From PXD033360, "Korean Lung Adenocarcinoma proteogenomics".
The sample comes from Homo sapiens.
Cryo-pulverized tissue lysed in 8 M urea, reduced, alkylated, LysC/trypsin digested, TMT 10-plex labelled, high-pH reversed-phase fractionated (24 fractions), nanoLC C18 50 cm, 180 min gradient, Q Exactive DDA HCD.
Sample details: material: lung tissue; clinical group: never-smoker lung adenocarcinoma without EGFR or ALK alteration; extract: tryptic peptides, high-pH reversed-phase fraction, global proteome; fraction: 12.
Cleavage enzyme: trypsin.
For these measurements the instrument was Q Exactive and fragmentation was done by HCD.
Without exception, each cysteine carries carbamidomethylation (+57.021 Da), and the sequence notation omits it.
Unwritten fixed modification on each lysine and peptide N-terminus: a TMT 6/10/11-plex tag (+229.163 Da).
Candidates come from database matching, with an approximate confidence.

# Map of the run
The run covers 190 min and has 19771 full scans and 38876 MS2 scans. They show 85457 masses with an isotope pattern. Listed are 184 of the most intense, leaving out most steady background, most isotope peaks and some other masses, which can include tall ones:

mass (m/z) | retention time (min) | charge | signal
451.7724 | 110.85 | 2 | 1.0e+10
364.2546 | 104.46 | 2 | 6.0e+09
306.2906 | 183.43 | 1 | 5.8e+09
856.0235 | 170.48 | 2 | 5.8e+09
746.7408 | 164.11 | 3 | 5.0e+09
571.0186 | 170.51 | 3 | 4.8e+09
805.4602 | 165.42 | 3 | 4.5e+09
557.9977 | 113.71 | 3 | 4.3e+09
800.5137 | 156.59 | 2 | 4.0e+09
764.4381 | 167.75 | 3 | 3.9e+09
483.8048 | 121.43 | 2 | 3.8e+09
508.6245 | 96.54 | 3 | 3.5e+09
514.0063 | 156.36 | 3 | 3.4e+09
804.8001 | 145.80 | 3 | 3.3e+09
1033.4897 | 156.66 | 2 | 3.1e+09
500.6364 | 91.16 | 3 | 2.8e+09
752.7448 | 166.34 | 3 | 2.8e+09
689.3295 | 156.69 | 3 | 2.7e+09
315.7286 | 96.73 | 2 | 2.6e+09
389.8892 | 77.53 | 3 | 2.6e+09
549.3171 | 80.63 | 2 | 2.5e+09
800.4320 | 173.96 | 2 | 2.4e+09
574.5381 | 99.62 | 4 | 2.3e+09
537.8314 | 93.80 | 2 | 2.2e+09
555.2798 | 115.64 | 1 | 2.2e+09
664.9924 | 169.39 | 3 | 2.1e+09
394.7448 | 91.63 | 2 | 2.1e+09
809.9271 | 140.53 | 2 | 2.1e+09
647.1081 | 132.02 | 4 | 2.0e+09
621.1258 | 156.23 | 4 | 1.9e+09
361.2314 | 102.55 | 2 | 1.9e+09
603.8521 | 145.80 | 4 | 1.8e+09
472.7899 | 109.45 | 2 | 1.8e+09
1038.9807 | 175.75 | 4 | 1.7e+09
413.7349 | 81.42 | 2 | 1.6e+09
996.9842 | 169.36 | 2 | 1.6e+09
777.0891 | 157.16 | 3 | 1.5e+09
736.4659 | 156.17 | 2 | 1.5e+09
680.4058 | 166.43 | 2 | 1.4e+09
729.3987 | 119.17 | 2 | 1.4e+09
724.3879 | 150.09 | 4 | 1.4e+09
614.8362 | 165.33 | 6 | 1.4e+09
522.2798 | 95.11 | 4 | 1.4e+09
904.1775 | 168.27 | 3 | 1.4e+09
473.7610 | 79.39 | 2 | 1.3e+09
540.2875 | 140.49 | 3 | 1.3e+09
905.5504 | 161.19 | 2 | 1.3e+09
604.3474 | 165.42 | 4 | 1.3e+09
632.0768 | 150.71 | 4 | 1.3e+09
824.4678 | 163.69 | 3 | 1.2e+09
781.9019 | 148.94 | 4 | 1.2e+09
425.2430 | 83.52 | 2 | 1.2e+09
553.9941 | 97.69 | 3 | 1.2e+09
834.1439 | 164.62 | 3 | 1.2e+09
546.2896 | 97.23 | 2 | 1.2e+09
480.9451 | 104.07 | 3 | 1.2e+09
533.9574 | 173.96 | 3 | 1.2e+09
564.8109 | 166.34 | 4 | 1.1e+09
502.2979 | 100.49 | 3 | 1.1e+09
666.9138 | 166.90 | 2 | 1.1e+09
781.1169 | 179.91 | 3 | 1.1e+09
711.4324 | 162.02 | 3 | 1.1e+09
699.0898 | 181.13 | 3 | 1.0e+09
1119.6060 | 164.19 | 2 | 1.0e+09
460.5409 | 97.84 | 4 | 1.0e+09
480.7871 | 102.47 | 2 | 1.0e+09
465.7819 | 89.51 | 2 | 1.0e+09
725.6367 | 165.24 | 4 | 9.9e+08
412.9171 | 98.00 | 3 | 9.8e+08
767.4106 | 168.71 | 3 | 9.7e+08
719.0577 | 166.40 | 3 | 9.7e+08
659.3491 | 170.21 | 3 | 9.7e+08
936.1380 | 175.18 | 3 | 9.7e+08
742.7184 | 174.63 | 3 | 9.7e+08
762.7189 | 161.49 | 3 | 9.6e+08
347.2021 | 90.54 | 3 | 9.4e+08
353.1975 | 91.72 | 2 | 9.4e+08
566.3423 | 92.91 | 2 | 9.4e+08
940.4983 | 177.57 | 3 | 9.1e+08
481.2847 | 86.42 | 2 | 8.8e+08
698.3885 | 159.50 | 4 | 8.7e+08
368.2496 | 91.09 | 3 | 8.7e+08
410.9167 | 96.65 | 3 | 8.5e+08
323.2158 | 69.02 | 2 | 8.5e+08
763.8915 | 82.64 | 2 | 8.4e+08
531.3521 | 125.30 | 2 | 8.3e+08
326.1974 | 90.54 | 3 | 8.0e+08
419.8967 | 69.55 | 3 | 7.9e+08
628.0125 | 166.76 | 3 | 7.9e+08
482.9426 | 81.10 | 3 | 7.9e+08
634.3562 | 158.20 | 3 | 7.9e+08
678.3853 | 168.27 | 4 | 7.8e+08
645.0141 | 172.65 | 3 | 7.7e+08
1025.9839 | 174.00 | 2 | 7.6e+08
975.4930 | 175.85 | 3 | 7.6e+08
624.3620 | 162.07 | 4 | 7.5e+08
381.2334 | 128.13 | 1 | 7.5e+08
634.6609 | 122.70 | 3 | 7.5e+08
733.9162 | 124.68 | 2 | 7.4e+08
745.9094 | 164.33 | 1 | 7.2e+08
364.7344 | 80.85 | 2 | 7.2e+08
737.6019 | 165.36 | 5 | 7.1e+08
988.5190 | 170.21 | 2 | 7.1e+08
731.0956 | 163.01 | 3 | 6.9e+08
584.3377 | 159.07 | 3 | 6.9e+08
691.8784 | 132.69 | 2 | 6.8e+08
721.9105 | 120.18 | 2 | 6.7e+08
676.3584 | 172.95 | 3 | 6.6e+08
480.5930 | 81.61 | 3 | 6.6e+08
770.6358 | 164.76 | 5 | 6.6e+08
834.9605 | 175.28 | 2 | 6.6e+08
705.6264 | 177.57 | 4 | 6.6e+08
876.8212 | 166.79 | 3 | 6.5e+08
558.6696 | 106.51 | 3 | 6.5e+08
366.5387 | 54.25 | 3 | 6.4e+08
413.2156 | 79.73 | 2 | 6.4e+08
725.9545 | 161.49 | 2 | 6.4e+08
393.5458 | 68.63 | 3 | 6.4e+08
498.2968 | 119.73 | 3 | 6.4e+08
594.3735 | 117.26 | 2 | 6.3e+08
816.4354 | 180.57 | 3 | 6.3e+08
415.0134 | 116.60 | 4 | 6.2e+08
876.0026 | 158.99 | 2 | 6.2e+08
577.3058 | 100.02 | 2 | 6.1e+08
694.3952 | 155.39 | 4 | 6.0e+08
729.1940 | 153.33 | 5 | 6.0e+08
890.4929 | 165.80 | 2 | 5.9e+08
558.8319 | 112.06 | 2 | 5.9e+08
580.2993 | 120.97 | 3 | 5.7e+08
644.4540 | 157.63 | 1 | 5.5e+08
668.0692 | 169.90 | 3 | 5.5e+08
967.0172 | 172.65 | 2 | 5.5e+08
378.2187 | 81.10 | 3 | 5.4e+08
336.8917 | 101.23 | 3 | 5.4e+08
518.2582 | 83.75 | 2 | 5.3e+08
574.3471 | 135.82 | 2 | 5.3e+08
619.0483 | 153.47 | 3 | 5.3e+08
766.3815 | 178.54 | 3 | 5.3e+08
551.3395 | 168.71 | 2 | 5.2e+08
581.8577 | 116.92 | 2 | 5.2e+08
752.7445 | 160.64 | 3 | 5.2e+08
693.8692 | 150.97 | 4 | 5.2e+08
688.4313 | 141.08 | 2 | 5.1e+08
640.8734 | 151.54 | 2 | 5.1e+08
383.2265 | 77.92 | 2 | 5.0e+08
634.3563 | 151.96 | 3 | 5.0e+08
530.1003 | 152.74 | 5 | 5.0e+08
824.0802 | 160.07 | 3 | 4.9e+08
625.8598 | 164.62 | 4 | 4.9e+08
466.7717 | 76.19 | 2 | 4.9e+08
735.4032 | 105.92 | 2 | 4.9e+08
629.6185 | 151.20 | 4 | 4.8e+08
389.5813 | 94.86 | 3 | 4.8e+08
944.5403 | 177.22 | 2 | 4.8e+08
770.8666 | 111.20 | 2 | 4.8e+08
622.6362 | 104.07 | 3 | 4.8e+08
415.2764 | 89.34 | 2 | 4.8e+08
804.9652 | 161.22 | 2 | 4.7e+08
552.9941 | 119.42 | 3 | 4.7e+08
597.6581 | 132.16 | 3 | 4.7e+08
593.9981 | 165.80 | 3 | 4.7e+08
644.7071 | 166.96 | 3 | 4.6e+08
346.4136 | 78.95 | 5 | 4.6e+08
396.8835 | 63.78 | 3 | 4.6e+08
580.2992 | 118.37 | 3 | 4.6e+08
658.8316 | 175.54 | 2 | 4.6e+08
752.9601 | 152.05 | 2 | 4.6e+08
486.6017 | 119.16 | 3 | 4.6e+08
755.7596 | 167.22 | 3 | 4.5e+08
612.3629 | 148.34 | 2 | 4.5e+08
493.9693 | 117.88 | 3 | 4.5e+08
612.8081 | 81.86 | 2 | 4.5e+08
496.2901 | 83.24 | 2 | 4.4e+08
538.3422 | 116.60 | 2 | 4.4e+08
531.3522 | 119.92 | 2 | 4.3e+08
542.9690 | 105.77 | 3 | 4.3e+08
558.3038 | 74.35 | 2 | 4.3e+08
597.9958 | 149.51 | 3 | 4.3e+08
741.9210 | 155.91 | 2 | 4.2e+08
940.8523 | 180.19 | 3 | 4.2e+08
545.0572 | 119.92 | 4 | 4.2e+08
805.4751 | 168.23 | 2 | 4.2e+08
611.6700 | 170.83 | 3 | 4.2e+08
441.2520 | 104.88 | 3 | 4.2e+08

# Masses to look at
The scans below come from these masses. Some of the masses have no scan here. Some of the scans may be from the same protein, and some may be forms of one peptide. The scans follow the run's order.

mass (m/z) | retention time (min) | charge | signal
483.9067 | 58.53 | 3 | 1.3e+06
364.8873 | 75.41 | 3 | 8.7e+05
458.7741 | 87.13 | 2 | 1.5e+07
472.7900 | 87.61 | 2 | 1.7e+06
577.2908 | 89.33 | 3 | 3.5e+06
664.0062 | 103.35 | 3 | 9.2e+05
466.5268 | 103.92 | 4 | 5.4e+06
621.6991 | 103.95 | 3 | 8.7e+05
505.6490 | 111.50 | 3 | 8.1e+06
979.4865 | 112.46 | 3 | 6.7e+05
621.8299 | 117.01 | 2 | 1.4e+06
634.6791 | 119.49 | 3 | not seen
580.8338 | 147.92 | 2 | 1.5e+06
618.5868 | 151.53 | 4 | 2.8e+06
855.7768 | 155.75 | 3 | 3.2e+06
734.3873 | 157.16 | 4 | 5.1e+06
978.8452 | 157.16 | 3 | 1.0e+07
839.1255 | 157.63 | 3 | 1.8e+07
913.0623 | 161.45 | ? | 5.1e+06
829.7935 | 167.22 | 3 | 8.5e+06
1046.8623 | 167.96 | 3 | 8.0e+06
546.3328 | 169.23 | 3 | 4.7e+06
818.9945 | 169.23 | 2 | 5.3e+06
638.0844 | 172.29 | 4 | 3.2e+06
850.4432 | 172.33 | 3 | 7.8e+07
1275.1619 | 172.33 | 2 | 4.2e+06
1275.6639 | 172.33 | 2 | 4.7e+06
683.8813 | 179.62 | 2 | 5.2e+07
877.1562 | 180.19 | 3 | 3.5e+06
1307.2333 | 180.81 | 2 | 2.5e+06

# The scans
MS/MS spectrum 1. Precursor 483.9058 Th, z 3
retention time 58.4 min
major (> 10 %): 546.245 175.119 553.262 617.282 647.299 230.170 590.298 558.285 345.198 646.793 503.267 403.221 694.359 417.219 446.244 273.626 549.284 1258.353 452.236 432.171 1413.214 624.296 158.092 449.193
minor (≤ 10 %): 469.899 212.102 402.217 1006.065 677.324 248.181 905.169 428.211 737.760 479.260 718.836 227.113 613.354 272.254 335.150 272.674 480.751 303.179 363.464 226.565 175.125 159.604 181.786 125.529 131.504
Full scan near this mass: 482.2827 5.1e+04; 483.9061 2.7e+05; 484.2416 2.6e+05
Top hit: DTGSSRAPNCR (99%)
Marked peaks:
158.092,y1-NH3
175.119,y1
212.102,internal PN
230.170,intact tag
273.626,y4++
335.150,y2
345.198,b1
417.219,b6++
432.171,y3-NH3
446.244,b2
449.193,y3
503.267,b3
546.245,y4
549.284,b9-H2O++
553.262,y10++
558.285,b9++
590.298,b4
617.282,y5
677.324,b5

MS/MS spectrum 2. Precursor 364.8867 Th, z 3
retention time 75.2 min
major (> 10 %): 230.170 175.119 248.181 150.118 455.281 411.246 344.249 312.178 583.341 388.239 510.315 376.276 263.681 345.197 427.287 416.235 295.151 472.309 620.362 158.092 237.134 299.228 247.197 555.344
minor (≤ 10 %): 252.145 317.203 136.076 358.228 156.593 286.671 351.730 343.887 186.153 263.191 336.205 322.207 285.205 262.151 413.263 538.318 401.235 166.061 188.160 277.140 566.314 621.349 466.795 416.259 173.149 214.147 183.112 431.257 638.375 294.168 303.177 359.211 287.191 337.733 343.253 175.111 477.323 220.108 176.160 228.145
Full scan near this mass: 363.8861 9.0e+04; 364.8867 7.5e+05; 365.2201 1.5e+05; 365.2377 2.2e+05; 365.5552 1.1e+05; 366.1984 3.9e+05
Top hit: PQQVVHR (98%)
Marked peaks:
156.593,y2++
158.092,y1-NH3
175.119,y1
230.170,intact tag
294.168,y2-H2O
295.151,y2-NH3
299.228,a1
312.178,y2
336.205,internal VVH
359.211,precursor-NH3+++
411.246,y3
427.287,a2
455.281,b2
510.315,y4
555.344,a3
566.314,b3-NH3
583.341,b3
621.349,y5-NH3
638.375,y5

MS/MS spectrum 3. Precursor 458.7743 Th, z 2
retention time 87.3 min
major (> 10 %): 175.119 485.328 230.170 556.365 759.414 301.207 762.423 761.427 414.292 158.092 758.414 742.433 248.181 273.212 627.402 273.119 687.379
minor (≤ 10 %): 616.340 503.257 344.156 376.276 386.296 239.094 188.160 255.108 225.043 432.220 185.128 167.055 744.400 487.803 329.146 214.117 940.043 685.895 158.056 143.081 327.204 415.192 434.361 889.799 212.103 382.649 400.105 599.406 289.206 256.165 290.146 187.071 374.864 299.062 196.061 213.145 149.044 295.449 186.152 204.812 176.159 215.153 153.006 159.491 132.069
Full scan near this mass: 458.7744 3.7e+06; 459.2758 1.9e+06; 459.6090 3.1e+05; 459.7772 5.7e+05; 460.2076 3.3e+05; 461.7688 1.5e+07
Top hit: ALAAADR (99%)
Marked peaks:
143.081,internal AA
158.092,y1-NH3
175.119,y1
185.128,internal LA
187.071,internal AD
214.117,internal AAA
230.170,intact tag
256.165,internal LAA
273.119,y2-NH3
273.212,a1
290.146,y2
301.207,b1
327.204,internal LAAA
329.146,internal AAAD
344.156,y3-NH3
386.296,a2
414.292,b2
415.192,y4-NH3
432.220,y4
485.328,b3
503.257,y5
556.365,b4
599.406,a5
616.340,y6
627.402,b5
742.433,b6

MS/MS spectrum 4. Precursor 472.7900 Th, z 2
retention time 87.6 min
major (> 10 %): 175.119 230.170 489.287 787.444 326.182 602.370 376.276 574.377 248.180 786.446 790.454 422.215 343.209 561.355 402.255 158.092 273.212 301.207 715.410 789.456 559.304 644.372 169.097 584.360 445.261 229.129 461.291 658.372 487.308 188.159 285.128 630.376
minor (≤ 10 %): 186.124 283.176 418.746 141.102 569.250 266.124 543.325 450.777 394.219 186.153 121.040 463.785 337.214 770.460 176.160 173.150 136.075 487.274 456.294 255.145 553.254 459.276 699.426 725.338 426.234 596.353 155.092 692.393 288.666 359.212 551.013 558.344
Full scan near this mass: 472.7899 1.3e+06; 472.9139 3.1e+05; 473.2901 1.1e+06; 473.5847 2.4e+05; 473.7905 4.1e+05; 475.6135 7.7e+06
Top hit: ATSIPAR (99%)
Marked peaks:
141.102,internal PA-CO
158.092,y1-NH3
169.097,internal PA
175.119,y1
229.129,y2-NH3
230.170,intact tag
273.212,a1
301.207,b1
326.182,y3-NH3
343.209,y3
402.255,b2
456.294,y4
461.291,a3
463.785,precursor-H2O++
489.287,b3
543.325,y5
574.377,a4
584.360,b4-H2O
602.370,b4
644.372,y6
699.426,b5
770.460,b6

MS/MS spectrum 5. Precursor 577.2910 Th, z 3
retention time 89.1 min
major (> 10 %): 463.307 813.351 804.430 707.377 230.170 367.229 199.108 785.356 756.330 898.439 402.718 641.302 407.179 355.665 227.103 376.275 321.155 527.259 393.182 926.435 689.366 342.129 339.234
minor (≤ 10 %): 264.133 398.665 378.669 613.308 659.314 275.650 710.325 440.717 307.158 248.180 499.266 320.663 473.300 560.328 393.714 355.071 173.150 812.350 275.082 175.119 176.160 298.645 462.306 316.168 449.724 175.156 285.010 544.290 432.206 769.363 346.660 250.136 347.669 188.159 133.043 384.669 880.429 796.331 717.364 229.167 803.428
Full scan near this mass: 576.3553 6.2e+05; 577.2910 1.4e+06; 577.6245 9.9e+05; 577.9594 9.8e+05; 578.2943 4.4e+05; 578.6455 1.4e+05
Top hit: HCNN[Deamidated]GIPEDSK (99%)
Marked peaks:
133.043,imm(C(cam))
199.108,internal PE-CO
227.103,internal PE
230.170,intact tag
264.133,b2++
275.082,internal CN
321.155,b3++
339.234,a1
342.129,internal PED
367.229,b1
376.275,y1
378.669,b4++
393.714,y5-H2O++
398.665,b5-NH3++
402.718,y5++
407.179,b5++
463.307,y2
499.266,a2
527.259,b2
560.328,y3-H2O
613.308,a3
641.302,b3
689.366,y4-H2O
707.377,y4
756.330,b4
785.356,a5
796.331,b5-NH3
804.430,y5
813.351,b5
898.439,a6
926.435,b6

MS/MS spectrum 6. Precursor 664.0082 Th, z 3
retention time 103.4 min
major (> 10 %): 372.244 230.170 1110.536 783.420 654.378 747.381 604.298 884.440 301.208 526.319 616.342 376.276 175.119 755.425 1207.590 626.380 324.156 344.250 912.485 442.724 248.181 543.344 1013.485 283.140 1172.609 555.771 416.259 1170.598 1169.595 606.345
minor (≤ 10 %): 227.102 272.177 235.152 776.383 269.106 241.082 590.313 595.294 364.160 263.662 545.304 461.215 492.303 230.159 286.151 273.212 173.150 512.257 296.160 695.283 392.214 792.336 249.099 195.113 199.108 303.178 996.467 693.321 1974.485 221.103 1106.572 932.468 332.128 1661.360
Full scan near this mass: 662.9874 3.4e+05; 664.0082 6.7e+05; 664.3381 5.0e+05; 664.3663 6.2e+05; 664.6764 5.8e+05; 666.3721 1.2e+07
Top hit: AAPGQEPPEHMAELQR (99%)
Marked peaks:
175.119,y1
195.113,internal PP
199.108,internal EP-CO
227.102,internal EP
230.170,intact tag
269.106,internal HM
273.212,a1
283.140,internal PGQ
286.151,y2-NH3
301.208,b1
303.178,y2
324.156,internal EPP
332.128,internal MAE
344.250,a2
364.160,internal PEH
372.244,b2
416.259,y3
442.724,y7++
461.215,internal PPEH
526.319,b4
545.304,y4
555.771,y9++
595.294,y10-H2O++
604.298,y10++
616.342,y5
626.380,a5
654.378,b5
695.283,internal PEHMAE
747.381,y6
755.425,a6
783.420,b6
884.440,y7
1013.485,y8
1106.572,b9
1110.536,y9
1207.590,y10

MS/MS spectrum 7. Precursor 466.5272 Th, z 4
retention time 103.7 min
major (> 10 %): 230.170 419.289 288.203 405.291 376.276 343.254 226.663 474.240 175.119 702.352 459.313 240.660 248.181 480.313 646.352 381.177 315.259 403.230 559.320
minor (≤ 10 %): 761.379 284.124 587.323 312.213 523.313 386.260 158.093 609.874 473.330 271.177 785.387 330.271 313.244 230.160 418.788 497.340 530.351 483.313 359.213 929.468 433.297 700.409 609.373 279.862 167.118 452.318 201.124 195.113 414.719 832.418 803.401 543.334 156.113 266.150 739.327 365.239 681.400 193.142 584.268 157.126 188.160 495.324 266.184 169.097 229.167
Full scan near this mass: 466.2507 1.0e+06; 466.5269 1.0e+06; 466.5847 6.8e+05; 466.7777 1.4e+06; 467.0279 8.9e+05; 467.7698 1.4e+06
Top hit: LHKPPADSGVDLR (99%)
Marked peaks:
158.093,y1-NH3
167.118,internal PP-CO
169.097,internal PA
175.119,y1
195.113,internal PP
230.170,intact tag
240.660,b2++
266.150,internal PPA
271.177,y2-NH3
279.862,b3+++
284.124,internal PAD
288.203,y2
312.213,b4+++
315.259,a1
343.254,b1
381.177,internal PPAD
403.230,y3
419.289,b3++
452.318,a2
480.313,b2
495.324,internal HK
559.320,y5
609.373,b7++
646.352,y6
681.400,b9++
761.379,y7
832.418,y8
929.468,y9

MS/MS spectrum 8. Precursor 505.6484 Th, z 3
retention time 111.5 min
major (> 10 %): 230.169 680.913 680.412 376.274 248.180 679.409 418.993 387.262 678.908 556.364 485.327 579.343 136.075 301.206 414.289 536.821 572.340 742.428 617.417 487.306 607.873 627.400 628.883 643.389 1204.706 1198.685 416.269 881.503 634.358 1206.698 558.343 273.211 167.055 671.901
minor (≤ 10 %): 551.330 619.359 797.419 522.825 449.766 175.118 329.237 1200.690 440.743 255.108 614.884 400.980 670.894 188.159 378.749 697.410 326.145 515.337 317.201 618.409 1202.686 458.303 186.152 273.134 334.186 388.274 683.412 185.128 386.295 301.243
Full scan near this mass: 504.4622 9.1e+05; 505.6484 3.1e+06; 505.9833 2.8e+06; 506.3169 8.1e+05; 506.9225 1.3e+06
Compared with scan 3, this peptide measures about 598.39 Da heavier. Shared peaks include scan 3's b1, b2, b3, b4, b5 and b6.
Top hit: ALAAADRLQK (90%)
Marked peaks:
230.169,intact tag
273.211,a1
301.206,b1
376.274,y1
378.749,y4-NH3++
386.295,a2
387.262,y4++
414.289,b2
449.766,b7++
485.327,b3
487.306,y2-NH3
551.330,y8++
556.364,b4
607.873,y9++
617.417,y3
627.400,b5
742.428,b6
881.503,b7-NH3

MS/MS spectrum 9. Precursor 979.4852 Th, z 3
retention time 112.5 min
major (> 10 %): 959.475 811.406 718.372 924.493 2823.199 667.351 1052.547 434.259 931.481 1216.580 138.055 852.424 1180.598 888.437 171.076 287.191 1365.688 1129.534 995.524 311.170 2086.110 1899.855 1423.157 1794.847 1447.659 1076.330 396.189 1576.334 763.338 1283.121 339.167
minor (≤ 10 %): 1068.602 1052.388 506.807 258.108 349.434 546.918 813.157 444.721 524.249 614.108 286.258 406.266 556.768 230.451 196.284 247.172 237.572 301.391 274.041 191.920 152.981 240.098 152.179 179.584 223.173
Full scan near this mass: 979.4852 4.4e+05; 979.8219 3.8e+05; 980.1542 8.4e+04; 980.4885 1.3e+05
Top hit: no confident match

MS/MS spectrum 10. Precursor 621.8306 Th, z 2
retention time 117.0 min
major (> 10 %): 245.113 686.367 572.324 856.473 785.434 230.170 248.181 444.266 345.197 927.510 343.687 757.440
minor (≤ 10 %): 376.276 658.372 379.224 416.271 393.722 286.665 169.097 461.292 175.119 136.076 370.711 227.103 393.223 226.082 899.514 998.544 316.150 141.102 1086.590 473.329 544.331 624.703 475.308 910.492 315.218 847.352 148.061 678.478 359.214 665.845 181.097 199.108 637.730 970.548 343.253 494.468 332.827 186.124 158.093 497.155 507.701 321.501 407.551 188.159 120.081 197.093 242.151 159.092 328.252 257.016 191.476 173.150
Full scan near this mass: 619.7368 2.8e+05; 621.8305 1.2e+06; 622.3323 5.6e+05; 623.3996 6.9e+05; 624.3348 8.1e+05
Top hit: DVQNVAAAPE (99%)
Marked peaks:
141.102,internal AP-CO
148.061,y1
169.097,internal AP
227.103,y2-H2O
230.170,intact tag
242.151,internal VAA
245.113,y2
316.150,y3
345.197,b1
416.271,a2
444.266,b2
544.331,a3
572.324,b3
658.372,a4
686.367,b4
757.440,a5
785.434,b5
856.473,b6
899.514,a7
910.492,b7-NH3
927.510,b7
970.548,a8
998.544,b8

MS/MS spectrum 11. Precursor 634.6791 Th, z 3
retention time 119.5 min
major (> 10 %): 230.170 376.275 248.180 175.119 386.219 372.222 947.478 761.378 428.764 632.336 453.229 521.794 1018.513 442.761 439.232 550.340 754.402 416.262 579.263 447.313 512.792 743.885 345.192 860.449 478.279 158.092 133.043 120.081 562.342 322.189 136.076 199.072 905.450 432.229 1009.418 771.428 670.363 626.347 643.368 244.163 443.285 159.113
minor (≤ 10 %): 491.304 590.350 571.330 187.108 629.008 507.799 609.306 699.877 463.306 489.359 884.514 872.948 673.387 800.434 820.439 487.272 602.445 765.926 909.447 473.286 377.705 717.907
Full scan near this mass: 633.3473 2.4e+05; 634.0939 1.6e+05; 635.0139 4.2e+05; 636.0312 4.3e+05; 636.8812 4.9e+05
Top hit: REQQLASVESELQR (99%)
Marked peaks:
158.092,y1-NH3
159.113,internal SV-CO
175.119,y1
187.108,internal SV
230.170,intact tag
322.189,b3++
377.705,b4-NH3++
386.219,b4++
416.262,y3
442.761,b5++
478.279,b6++
512.792,b7-H2O++
521.794,b7++
571.330,b8++
626.347,b3-NH3
629.008,precursor-NH3+++
632.336,y5
643.368,b3
670.363,b10-H2O++
743.885,b11++
754.402,b4-NH3
761.378,y6
771.428,b4
800.434,b12++
860.449,y7
884.514,b5
947.478,y8
1018.513,y9

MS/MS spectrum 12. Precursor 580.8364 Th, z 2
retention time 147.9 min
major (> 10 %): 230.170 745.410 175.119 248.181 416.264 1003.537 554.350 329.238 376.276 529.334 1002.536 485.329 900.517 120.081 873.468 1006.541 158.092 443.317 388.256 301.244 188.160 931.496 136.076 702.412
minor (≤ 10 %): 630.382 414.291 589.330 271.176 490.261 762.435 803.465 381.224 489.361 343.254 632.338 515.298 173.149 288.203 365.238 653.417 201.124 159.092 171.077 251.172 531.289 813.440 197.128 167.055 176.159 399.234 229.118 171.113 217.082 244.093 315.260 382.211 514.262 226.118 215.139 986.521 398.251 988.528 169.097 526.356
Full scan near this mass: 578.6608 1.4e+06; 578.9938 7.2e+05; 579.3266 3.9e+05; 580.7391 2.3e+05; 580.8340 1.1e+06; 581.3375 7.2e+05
Top hit: WITDQLR (95%)
Marked peaks:
158.092,y1-NH3
159.092,imm(W)
175.119,y1
230.170,intact tag
271.176,y2-NH3
288.203,y2
388.256,a1
398.251,y3-H2O
399.234,y3-NH3
416.264,y3
514.262,y4-NH3
529.334,b2
531.289,y4
630.382,b3
632.338,y5
745.410,b4
873.468,b5

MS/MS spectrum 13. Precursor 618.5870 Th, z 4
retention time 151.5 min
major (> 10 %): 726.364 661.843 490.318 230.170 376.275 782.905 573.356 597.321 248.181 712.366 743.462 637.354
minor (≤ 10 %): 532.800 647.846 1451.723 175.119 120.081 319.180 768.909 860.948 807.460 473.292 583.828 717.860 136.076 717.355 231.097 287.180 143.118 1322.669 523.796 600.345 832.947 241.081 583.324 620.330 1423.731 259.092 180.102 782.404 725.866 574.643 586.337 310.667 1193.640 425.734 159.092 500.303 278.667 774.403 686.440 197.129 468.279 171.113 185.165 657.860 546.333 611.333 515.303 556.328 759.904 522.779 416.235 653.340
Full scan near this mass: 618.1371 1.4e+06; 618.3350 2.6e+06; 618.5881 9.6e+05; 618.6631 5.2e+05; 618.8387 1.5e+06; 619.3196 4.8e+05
Top hit: FRSETITEEELVGLM[Oxidation]NK at M+1 (99%)
Marked peaks:
120.081,imm(F)
143.118,internal GL-CO
171.113,internal GL
230.170,intact tag
231.097,internal ET
241.081,internal EE-H2O
259.092,internal EE
287.180,y3-CH4SO++
310.667,y3-NH3++
319.180,y3++
376.275,y1
425.734,b5++
473.292,y2-NH3
490.318,y2
523.796,b7-H2O++
532.800,b7++
573.356,y3-CH4SO
597.321,b8++
620.330,y3-NH3
637.354,y3
661.843,b9++
686.440,y4-CH4SO
717.355,b10-H2O++
717.860,b10-H2O++ isotope
726.364,b10++
743.462,y5-CH4SO
782.905,b11++
807.460,y5
860.948,b13++
1193.640,b8
1322.669,b9
1423.731,a10
1451.723,b10

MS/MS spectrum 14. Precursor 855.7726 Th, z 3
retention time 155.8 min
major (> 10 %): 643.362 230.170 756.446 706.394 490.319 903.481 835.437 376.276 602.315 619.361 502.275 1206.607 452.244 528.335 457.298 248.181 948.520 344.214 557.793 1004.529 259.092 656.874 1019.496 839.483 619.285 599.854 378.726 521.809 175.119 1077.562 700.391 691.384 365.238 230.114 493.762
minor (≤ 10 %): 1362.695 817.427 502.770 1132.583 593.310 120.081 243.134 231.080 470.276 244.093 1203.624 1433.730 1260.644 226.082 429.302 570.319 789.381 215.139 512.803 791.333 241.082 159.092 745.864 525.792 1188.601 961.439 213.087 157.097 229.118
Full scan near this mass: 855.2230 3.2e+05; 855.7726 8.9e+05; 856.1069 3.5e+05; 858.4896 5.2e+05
Top hit: NIADLM[Oxidation]TQAGVEELESENK (99%)
Marked peaks:
157.097,internal GV
215.139,internal EL-CO
226.082,internal EN-H2O
229.118,internal DL
230.114,internal TQ
230.170,intact tag
241.082,internal EE-H2O
243.134,internal EL
244.093,internal EN
259.092,internal EE
344.214,b1
376.276,y1
429.302,a2
457.298,b2
490.319,y2
528.335,b3
619.361,y3
643.362,b4
706.394,y4
756.446,b5
817.427,y5-H2O
835.437,y5
839.483,b6-CH4SO
903.481,b6
948.520,y6
1004.529,b7
1019.496,y16++
1077.562,y7
1132.583,b8
1188.601,y8-H2O
1203.624,b9
1206.607,y8
1260.644,b10
1362.695,y10
1433.730,y11

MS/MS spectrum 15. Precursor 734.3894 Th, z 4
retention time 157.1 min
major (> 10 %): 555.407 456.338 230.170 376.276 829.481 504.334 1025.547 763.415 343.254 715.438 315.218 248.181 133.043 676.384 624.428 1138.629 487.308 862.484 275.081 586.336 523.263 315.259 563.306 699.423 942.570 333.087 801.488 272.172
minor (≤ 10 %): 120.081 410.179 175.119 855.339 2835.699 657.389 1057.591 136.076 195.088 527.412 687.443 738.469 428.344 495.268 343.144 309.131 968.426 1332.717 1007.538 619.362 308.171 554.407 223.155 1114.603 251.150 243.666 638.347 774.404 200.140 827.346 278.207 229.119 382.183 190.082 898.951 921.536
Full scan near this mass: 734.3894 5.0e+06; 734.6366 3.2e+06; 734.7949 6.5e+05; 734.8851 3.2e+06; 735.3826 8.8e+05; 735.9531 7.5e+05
Top hit: LLVCNIDGCLTNGHIYVSGDQK (99%)
Marked peaks:
133.043,imm(C(cam))
136.076,imm(Y)
195.088,internal GH
223.155,internal HI-CO
229.119,internal ID
230.170,intact tag
251.150,internal HI
275.081,internal CN
308.171,internal GHI
309.131,internal NGH
315.259,a1
333.087,internal DGC
343.254,b1
376.276,y1
410.179,internal TNGH
428.344,a2
456.338,b2
487.308,y2-NH3
504.334,y2
527.412,a3
555.407,b3
619.362,y3
638.347,y9++
676.384,y4
687.443,a4
715.438,b4
763.415,y5
774.404,y12++
801.488,a5
829.481,b5
862.484,y6
898.951,b14++
942.570,b6
1007.538,y7-H2O
1025.547,y7
1057.591,b7
1114.603,b8
1138.629,y8
1332.717,y10

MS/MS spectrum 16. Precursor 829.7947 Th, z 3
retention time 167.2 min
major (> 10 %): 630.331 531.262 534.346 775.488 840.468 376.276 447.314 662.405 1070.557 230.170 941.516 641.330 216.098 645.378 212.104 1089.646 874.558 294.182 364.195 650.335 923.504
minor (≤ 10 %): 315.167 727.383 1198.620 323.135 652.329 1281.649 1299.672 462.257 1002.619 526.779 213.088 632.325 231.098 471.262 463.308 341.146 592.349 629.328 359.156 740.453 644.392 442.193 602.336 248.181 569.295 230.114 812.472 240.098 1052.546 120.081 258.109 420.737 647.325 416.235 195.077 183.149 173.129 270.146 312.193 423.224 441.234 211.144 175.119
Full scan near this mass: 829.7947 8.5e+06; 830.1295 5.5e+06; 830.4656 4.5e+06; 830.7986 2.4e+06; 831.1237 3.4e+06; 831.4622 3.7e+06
Top hit: GEDVPLTEQTVSQVLQSAK (99%)
Marked peaks:
183.149,internal PL-CO
211.144,internal PL
212.104,internal QT-H2O
213.088,internal TE-H2O
216.098,internal SQ
230.114,internal QT
230.170,intact tag
231.098,internal TE
240.098,internal EQ-H2O
258.109,internal EQ
294.182,internal PLT-H2O
312.193,internal PLT
315.167,internal VSQ
341.146,internal TEQ-H2O
359.156,internal TEQ
376.276,y1
416.235,b2
441.234,internal PLTE
447.314,y2
531.262,b3
534.346,y3
569.295,internal PLTEQ
602.336,a4
630.331,b4
644.392,y4-H2O
662.405,y4
727.383,b5
775.488,y5
812.472,a6
840.468,b6
874.558,y6
923.504,b7-H2O
941.516,b7
1002.619,y7
1052.546,b8-H2O
1070.557,b8
1089.646,y8
1198.620,b9
1281.649,b10-H2O
1299.672,b10

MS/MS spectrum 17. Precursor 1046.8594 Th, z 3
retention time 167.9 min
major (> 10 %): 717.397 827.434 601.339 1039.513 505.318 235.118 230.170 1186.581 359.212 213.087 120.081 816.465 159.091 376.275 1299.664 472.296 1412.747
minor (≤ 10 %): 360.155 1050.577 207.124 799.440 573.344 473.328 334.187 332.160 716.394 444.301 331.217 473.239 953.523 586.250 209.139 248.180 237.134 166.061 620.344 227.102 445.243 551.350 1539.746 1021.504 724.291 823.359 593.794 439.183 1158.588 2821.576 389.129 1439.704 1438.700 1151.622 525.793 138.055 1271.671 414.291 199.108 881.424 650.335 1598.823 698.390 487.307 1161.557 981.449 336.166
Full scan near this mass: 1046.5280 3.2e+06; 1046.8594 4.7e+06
Top hit: EIEPEPDFILWTGDDTPHVPDEK at M+1 (99%)
Marked peaks:
120.081,imm(F)
159.091,imm(W)
199.108,internal TP
207.124,internal PH-CO
209.139,internal HV-CO
213.087,internal PD
227.102,internal EP
230.170,intact tag
235.118,internal PH
237.134,internal HV
331.217,a1
334.187,internal PHV
336.166,internal TPH
359.212,b1
360.155,internal PDF
376.275,y1
389.129,internal TGDD
439.183,internal PEPD
444.301,a2
472.296,b2
473.239,internal PDFI
487.307,y2-H2O
505.318,y2
525.793,y7++
573.344,a3
586.250,internal PEPDF
601.339,b3
620.344,y3
698.390,b4
717.397,y4
799.440,y5-NH3
816.465,y5
827.434,b5
953.523,y6
1021.504,b7-H2O
1039.513,b7
1050.577,y7
1151.622,y8
1158.588,a8
1161.557,b18++
1186.581,b8
1271.671,a9
1299.664,b9
1412.747,b10
1438.700,y11
1439.704,y11 isotope
1539.746,y12
1598.823,b11

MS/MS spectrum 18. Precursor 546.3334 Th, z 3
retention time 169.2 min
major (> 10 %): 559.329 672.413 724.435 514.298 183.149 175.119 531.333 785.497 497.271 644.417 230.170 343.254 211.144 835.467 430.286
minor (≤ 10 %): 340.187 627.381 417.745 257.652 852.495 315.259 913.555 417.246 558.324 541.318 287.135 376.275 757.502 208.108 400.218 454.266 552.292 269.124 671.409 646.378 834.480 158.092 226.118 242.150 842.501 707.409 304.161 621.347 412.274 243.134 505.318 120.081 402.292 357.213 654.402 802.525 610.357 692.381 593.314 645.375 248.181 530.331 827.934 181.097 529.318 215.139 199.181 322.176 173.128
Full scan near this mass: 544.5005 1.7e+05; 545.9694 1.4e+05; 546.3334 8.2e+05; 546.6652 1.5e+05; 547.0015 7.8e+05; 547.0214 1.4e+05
Top hit: LSELIQPLPLER (99%)
Marked peaks:
158.092,y1-NH3
175.119,y1
183.149,internal PL-CO
211.144,internal PL
215.139,internal EL-CO
226.118,internal QP
230.170,intact tag
242.150,internal IQ
243.134,internal EL
257.652,y4++
287.135,y2-NH3
304.161,y2
315.259,a1
322.176,internal PLE-H2O
340.187,internal PLE
343.254,b1
400.218,y3-NH3
402.292,a2
412.274,b2-H2O
417.246,y3
417.745,y7-H2O++
430.286,b2
497.271,y4-NH3
514.298,y4
531.333,a3
541.318,b3-H2O
559.329,b3
610.357,y5-NH3
627.381,y5
644.417,a4
654.402,b4-H2O
672.413,b4
707.409,y6-NH3
724.435,y6
757.502,a5
785.497,b5
834.480,y7-H2O
835.467,y7-NH3
852.495,y7
913.555,b6

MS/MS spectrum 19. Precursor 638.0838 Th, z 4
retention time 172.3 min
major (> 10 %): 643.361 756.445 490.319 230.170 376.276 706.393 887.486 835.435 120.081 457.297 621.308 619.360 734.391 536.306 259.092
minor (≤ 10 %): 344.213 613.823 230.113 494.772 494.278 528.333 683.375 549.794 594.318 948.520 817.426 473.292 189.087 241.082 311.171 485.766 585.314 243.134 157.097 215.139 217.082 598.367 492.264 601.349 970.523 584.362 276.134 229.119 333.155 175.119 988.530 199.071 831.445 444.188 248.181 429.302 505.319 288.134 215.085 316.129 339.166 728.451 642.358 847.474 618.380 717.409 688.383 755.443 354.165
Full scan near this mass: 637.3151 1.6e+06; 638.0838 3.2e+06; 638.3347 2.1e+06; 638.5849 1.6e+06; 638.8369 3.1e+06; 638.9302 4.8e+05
Relative to scan 14, this peptide measures about 15.99 Da lighter. Shared peaks include that scan's b4, b5, y1, y2, y3, y4, y5 and y6. Shifted by that mass: that scan's b6 to 887.486, b7 to 988.530.
Top hit: NIADLMTQAGVEELESENK (99%)
Marked peaks:
157.097,internal GV
189.087,internal ES-CO
199.071,internal ES-H2O
215.139,internal EL-CO
217.082,internal ES
229.119,internal DL
230.113,internal TQ
230.170,intact tag
241.082,internal EE-H2O
243.134,internal EL
259.092,internal EE
344.213,b1
376.276,y1
429.302,a2
457.297,b2
473.292,y2-NH3
490.319,y2
528.333,b3
601.349,y3-H2O
619.360,y3
643.361,b4
688.383,y4-H2O
706.393,y4
728.451,a5
756.445,b5
817.426,y5-H2O
835.435,y5
887.486,b6
948.520,y6
970.523,b7-H2O
988.530,b7

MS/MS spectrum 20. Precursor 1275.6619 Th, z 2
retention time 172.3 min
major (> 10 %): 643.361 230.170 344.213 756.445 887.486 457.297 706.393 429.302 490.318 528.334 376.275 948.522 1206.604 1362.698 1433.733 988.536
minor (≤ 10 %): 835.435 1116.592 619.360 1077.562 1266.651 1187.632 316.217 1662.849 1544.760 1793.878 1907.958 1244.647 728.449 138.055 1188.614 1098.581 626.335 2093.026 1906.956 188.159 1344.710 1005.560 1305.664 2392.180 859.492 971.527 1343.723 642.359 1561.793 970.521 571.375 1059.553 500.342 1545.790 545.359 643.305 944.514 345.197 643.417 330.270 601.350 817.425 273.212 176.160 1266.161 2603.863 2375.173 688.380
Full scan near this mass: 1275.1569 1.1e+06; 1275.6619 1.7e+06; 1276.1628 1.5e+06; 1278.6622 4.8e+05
Top hit: NIADLMTQAGVEELESENK at M+1 (99%)
Marked peaks:
230.170,intact tag
316.217,a1
344.213,b1
376.275,y1
429.302,a2
457.297,b2
490.318,y2
500.342,a3
528.334,b3
601.350,y3-H2O
619.360,y3
626.335,b4-NH3
643.361,b4
688.380,y4-H2O
706.393,y4
728.449,a5
756.445,b5
817.425,y5-H2O
835.435,y5
859.492,a6
887.486,b6
948.522,y6
970.521,b7-H2O
971.527,b7-H2O isotope
988.536,b7
1059.553,y7-H2O
1077.562,y7
1098.581,b8-H2O
1116.592,b8
1187.632,b9
1206.604,y8
1244.647,b10
1266.161,precursor-H2O++
1266.651,precursor-NH3++
1305.664,y9
1343.723,b11
1362.698,y10
1433.733,y11
1544.760,y12-NH3
1561.793,y12
1662.849,y13
1793.878,y14
1906.956,y15
1907.958,y15 isotope
2093.026,y17

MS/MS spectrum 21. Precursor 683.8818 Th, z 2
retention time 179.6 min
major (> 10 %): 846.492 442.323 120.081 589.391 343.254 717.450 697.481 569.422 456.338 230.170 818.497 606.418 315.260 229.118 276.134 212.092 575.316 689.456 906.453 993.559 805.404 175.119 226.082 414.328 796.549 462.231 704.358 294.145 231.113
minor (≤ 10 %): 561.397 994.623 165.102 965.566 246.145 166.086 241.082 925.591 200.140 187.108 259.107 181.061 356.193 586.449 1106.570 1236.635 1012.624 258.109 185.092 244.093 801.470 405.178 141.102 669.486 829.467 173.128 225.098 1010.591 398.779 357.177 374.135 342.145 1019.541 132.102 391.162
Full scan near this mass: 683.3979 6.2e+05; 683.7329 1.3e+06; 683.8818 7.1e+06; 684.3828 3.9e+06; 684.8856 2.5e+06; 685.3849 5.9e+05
Top hit: LVFQEFQNI (99%)
Marked peaks:
120.081,imm(F)
132.102,y1
229.118,y2-NH3
230.170,intact tag
246.145,y2
258.109,internal QE
276.134,internal FQ
315.260,a1
343.254,b1
356.193,y3-H2O
357.177,y3-NH3
405.178,internal FQE
414.328,a2
442.323,b2
561.397,a3
589.391,b3
689.456,a4
717.450,b4
818.497,a5
829.467,b5-NH3
846.492,b5
965.566,a6
993.559,b6

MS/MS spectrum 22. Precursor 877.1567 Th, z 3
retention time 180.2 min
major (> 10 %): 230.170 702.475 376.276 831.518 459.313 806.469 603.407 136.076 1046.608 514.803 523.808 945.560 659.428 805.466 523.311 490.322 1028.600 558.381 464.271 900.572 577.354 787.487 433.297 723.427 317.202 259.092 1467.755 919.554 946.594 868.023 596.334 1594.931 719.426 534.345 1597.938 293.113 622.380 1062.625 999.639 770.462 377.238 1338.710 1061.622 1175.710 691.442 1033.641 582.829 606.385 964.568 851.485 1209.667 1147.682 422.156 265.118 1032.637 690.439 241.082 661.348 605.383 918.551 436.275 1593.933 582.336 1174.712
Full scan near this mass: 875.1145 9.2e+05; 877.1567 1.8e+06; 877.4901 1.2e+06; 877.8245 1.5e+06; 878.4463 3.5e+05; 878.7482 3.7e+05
Top hit: FILVENTYEEVVLQTVM[Oxidation]K (99%)
Marked peaks:
136.076,imm(Y)
230.170,intact tag
376.276,y1
377.238,b1
422.156,internal YEE
459.313,y2-CH4SO
490.322,b2
523.311,y2
523.808,y7-NH3++
558.381,y3-CH4SO
603.407,b3
622.380,y3
659.428,y4-CH4SO
702.475,b4
723.427,y4
787.487,y5-CH4SO
831.518,b5
851.485,y5
900.572,y6-CH4SO
945.560,b6
964.568,y6
999.639,y7-CH4SO
1028.600,b7-H2O
1046.608,b7
1209.667,b8
1338.710,b9
1467.755,b10

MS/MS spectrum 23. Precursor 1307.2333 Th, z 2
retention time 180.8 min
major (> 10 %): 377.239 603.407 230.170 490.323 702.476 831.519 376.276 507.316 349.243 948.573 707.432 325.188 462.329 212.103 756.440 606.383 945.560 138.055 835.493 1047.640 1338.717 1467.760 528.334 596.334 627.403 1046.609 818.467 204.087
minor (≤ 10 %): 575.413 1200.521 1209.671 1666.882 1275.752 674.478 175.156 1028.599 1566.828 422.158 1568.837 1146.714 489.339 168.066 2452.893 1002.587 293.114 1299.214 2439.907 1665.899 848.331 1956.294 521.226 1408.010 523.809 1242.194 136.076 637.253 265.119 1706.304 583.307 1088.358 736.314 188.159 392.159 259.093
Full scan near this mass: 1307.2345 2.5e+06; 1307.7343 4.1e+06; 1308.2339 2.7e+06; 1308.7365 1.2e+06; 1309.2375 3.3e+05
Against scan 22, the neutral mass is about 16.00 Da lighter. The peaks in common include scan 22's b4, b5, b6, b7, b8, b9, b10 and y1. Moved by the same mass: scan 22's y2 to 507.316, y3 to 606.383, y4 to 707.432, y5 to 835.493, y6 to 948.573.
Top hit: FILVENTYEEVVLQTVMK (99%)
Marked peaks:
136.076,imm(Y)
230.170,intact tag
259.093,internal EE
265.119,internal TY
293.114,internal YE
349.243,a1
376.276,y1
377.239,b1
422.158,internal YEE
462.329,a2
490.323,b2
507.316,y2
521.226,internal YEEV
575.413,a3
603.407,b3
606.383,y3
674.478,a4
702.476,b4
707.432,y4
818.467,y5-NH3
831.519,b5
835.493,y5
945.560,b6
948.573,y6
1028.599,b7-H2O
1046.609,b7
1047.640,y7
1146.714,y8
1209.671,b8
1275.752,y9
1338.717,b9
1467.760,b10
1566.828,b11
1665.899,b12

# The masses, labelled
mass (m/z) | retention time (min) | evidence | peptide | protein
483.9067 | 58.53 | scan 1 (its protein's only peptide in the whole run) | DTGSSRAPNCR | RNASE4 (rests on one peptide)
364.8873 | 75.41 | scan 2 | PQQVVHR | COPZ1
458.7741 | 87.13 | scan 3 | ALAAADR | ATG7
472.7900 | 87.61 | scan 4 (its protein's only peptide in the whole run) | ATSIPAR | IGKV3-7 (rests on one peptide)
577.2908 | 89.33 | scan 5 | HCNN[Deamidated]GIPEDSK | NIBAN2
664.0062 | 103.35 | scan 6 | AAPGQEPPEHMAELQR | QSOX1
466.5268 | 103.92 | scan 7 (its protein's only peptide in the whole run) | LHKPPADSGVDLR | SLC16A3 (rests on one peptide)
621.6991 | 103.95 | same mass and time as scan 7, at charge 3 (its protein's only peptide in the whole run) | LHKPPADSGVDLR | SLC16A3 (rests on one peptide)
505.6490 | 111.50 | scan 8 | ALAAADRLQK | ATG7
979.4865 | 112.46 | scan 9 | unknown | -
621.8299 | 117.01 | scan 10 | DVQNVAAAPE | QSOX1
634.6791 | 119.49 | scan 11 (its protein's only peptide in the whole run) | REQQLASVESELQR | CEP120 (rests on one peptide)
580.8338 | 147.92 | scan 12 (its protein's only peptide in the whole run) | WITDQLR | ATG14 (rests on one peptide)
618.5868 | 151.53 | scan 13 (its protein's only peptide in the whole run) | FRSETITEEELVGLM[Oxidation]NK at M+1 | CBR1 (rests on one peptide)
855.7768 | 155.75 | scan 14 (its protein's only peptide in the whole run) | NIADLM[Oxidation]TQAGVEELESENK | HSBP1 (rests on one peptide)
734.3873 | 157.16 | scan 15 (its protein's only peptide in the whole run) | LLVCNIDGCLTNGHIYVSGDQK | CMAS (rests on one peptide)
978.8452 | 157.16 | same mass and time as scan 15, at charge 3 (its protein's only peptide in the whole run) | LLVCNIDGCLTNGHIYVSGDQK | CMAS (rests on one peptide)
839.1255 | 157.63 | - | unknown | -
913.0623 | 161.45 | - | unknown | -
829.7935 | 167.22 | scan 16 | GEDVPLTEQTVSQVLQSAK | COPZ1
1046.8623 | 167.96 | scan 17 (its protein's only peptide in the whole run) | EIEPEPDFILWTGDDTPHVPDEK at M+1 | SMPDL3B (rests on one peptide)
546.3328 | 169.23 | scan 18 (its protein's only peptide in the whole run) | LSELIQPLPLER | KLK6 (rests on one peptide)
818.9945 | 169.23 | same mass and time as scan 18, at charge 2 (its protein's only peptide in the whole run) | LSELIQPLPLER | KLK6 (rests on one peptide)
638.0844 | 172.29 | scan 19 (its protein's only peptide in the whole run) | NIADLMTQAGVEELESENK | HSBP1 (rests on one peptide)
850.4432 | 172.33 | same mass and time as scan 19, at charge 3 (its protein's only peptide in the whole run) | NIADLMTQAGVEELESENK | HSBP1 (rests on one peptide)
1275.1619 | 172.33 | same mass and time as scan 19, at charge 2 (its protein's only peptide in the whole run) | NIADLMTQAGVEELESENK | HSBP1 (rests on one peptide)
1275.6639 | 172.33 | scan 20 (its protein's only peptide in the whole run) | NIADLMTQAGVEELESENK at M+1 | HSBP1 (rests on one peptide)
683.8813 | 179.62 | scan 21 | LVFQEFQNI | ANXA10
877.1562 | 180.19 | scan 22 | FILVENTYEEVVLQTVM[Oxidation]K | NIBAN2
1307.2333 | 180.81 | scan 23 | FILVENTYEEVVLQTVMK | NIBAN2

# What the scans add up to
- Scans 2 and 16: 2 peptides of Coatomer subunit zeta-1 (COPZ1, P61923). These scans cover residues 139-145 and 150-168 of its 177 residues.
- Scans 3 and 8: 2 peptides of Ubiquitin-like modifier-activating enzyme ATG7 (ATG7, O95352). These scans cover residues 414-423 of its 703 residues.
- Scans 5, 22 and 23: 2 peptides of Protein Niban 2 (NIBAN2, Q96TA1). These scans cover residues 193-203 and 530-547 of its 746 residues.
- Scans 6 and 10: 2 peptides of Sulfhydryl oxidase 1 (QSOX1, O00391). These scans cover residues 554-563 and 615-630 of its 747 residues.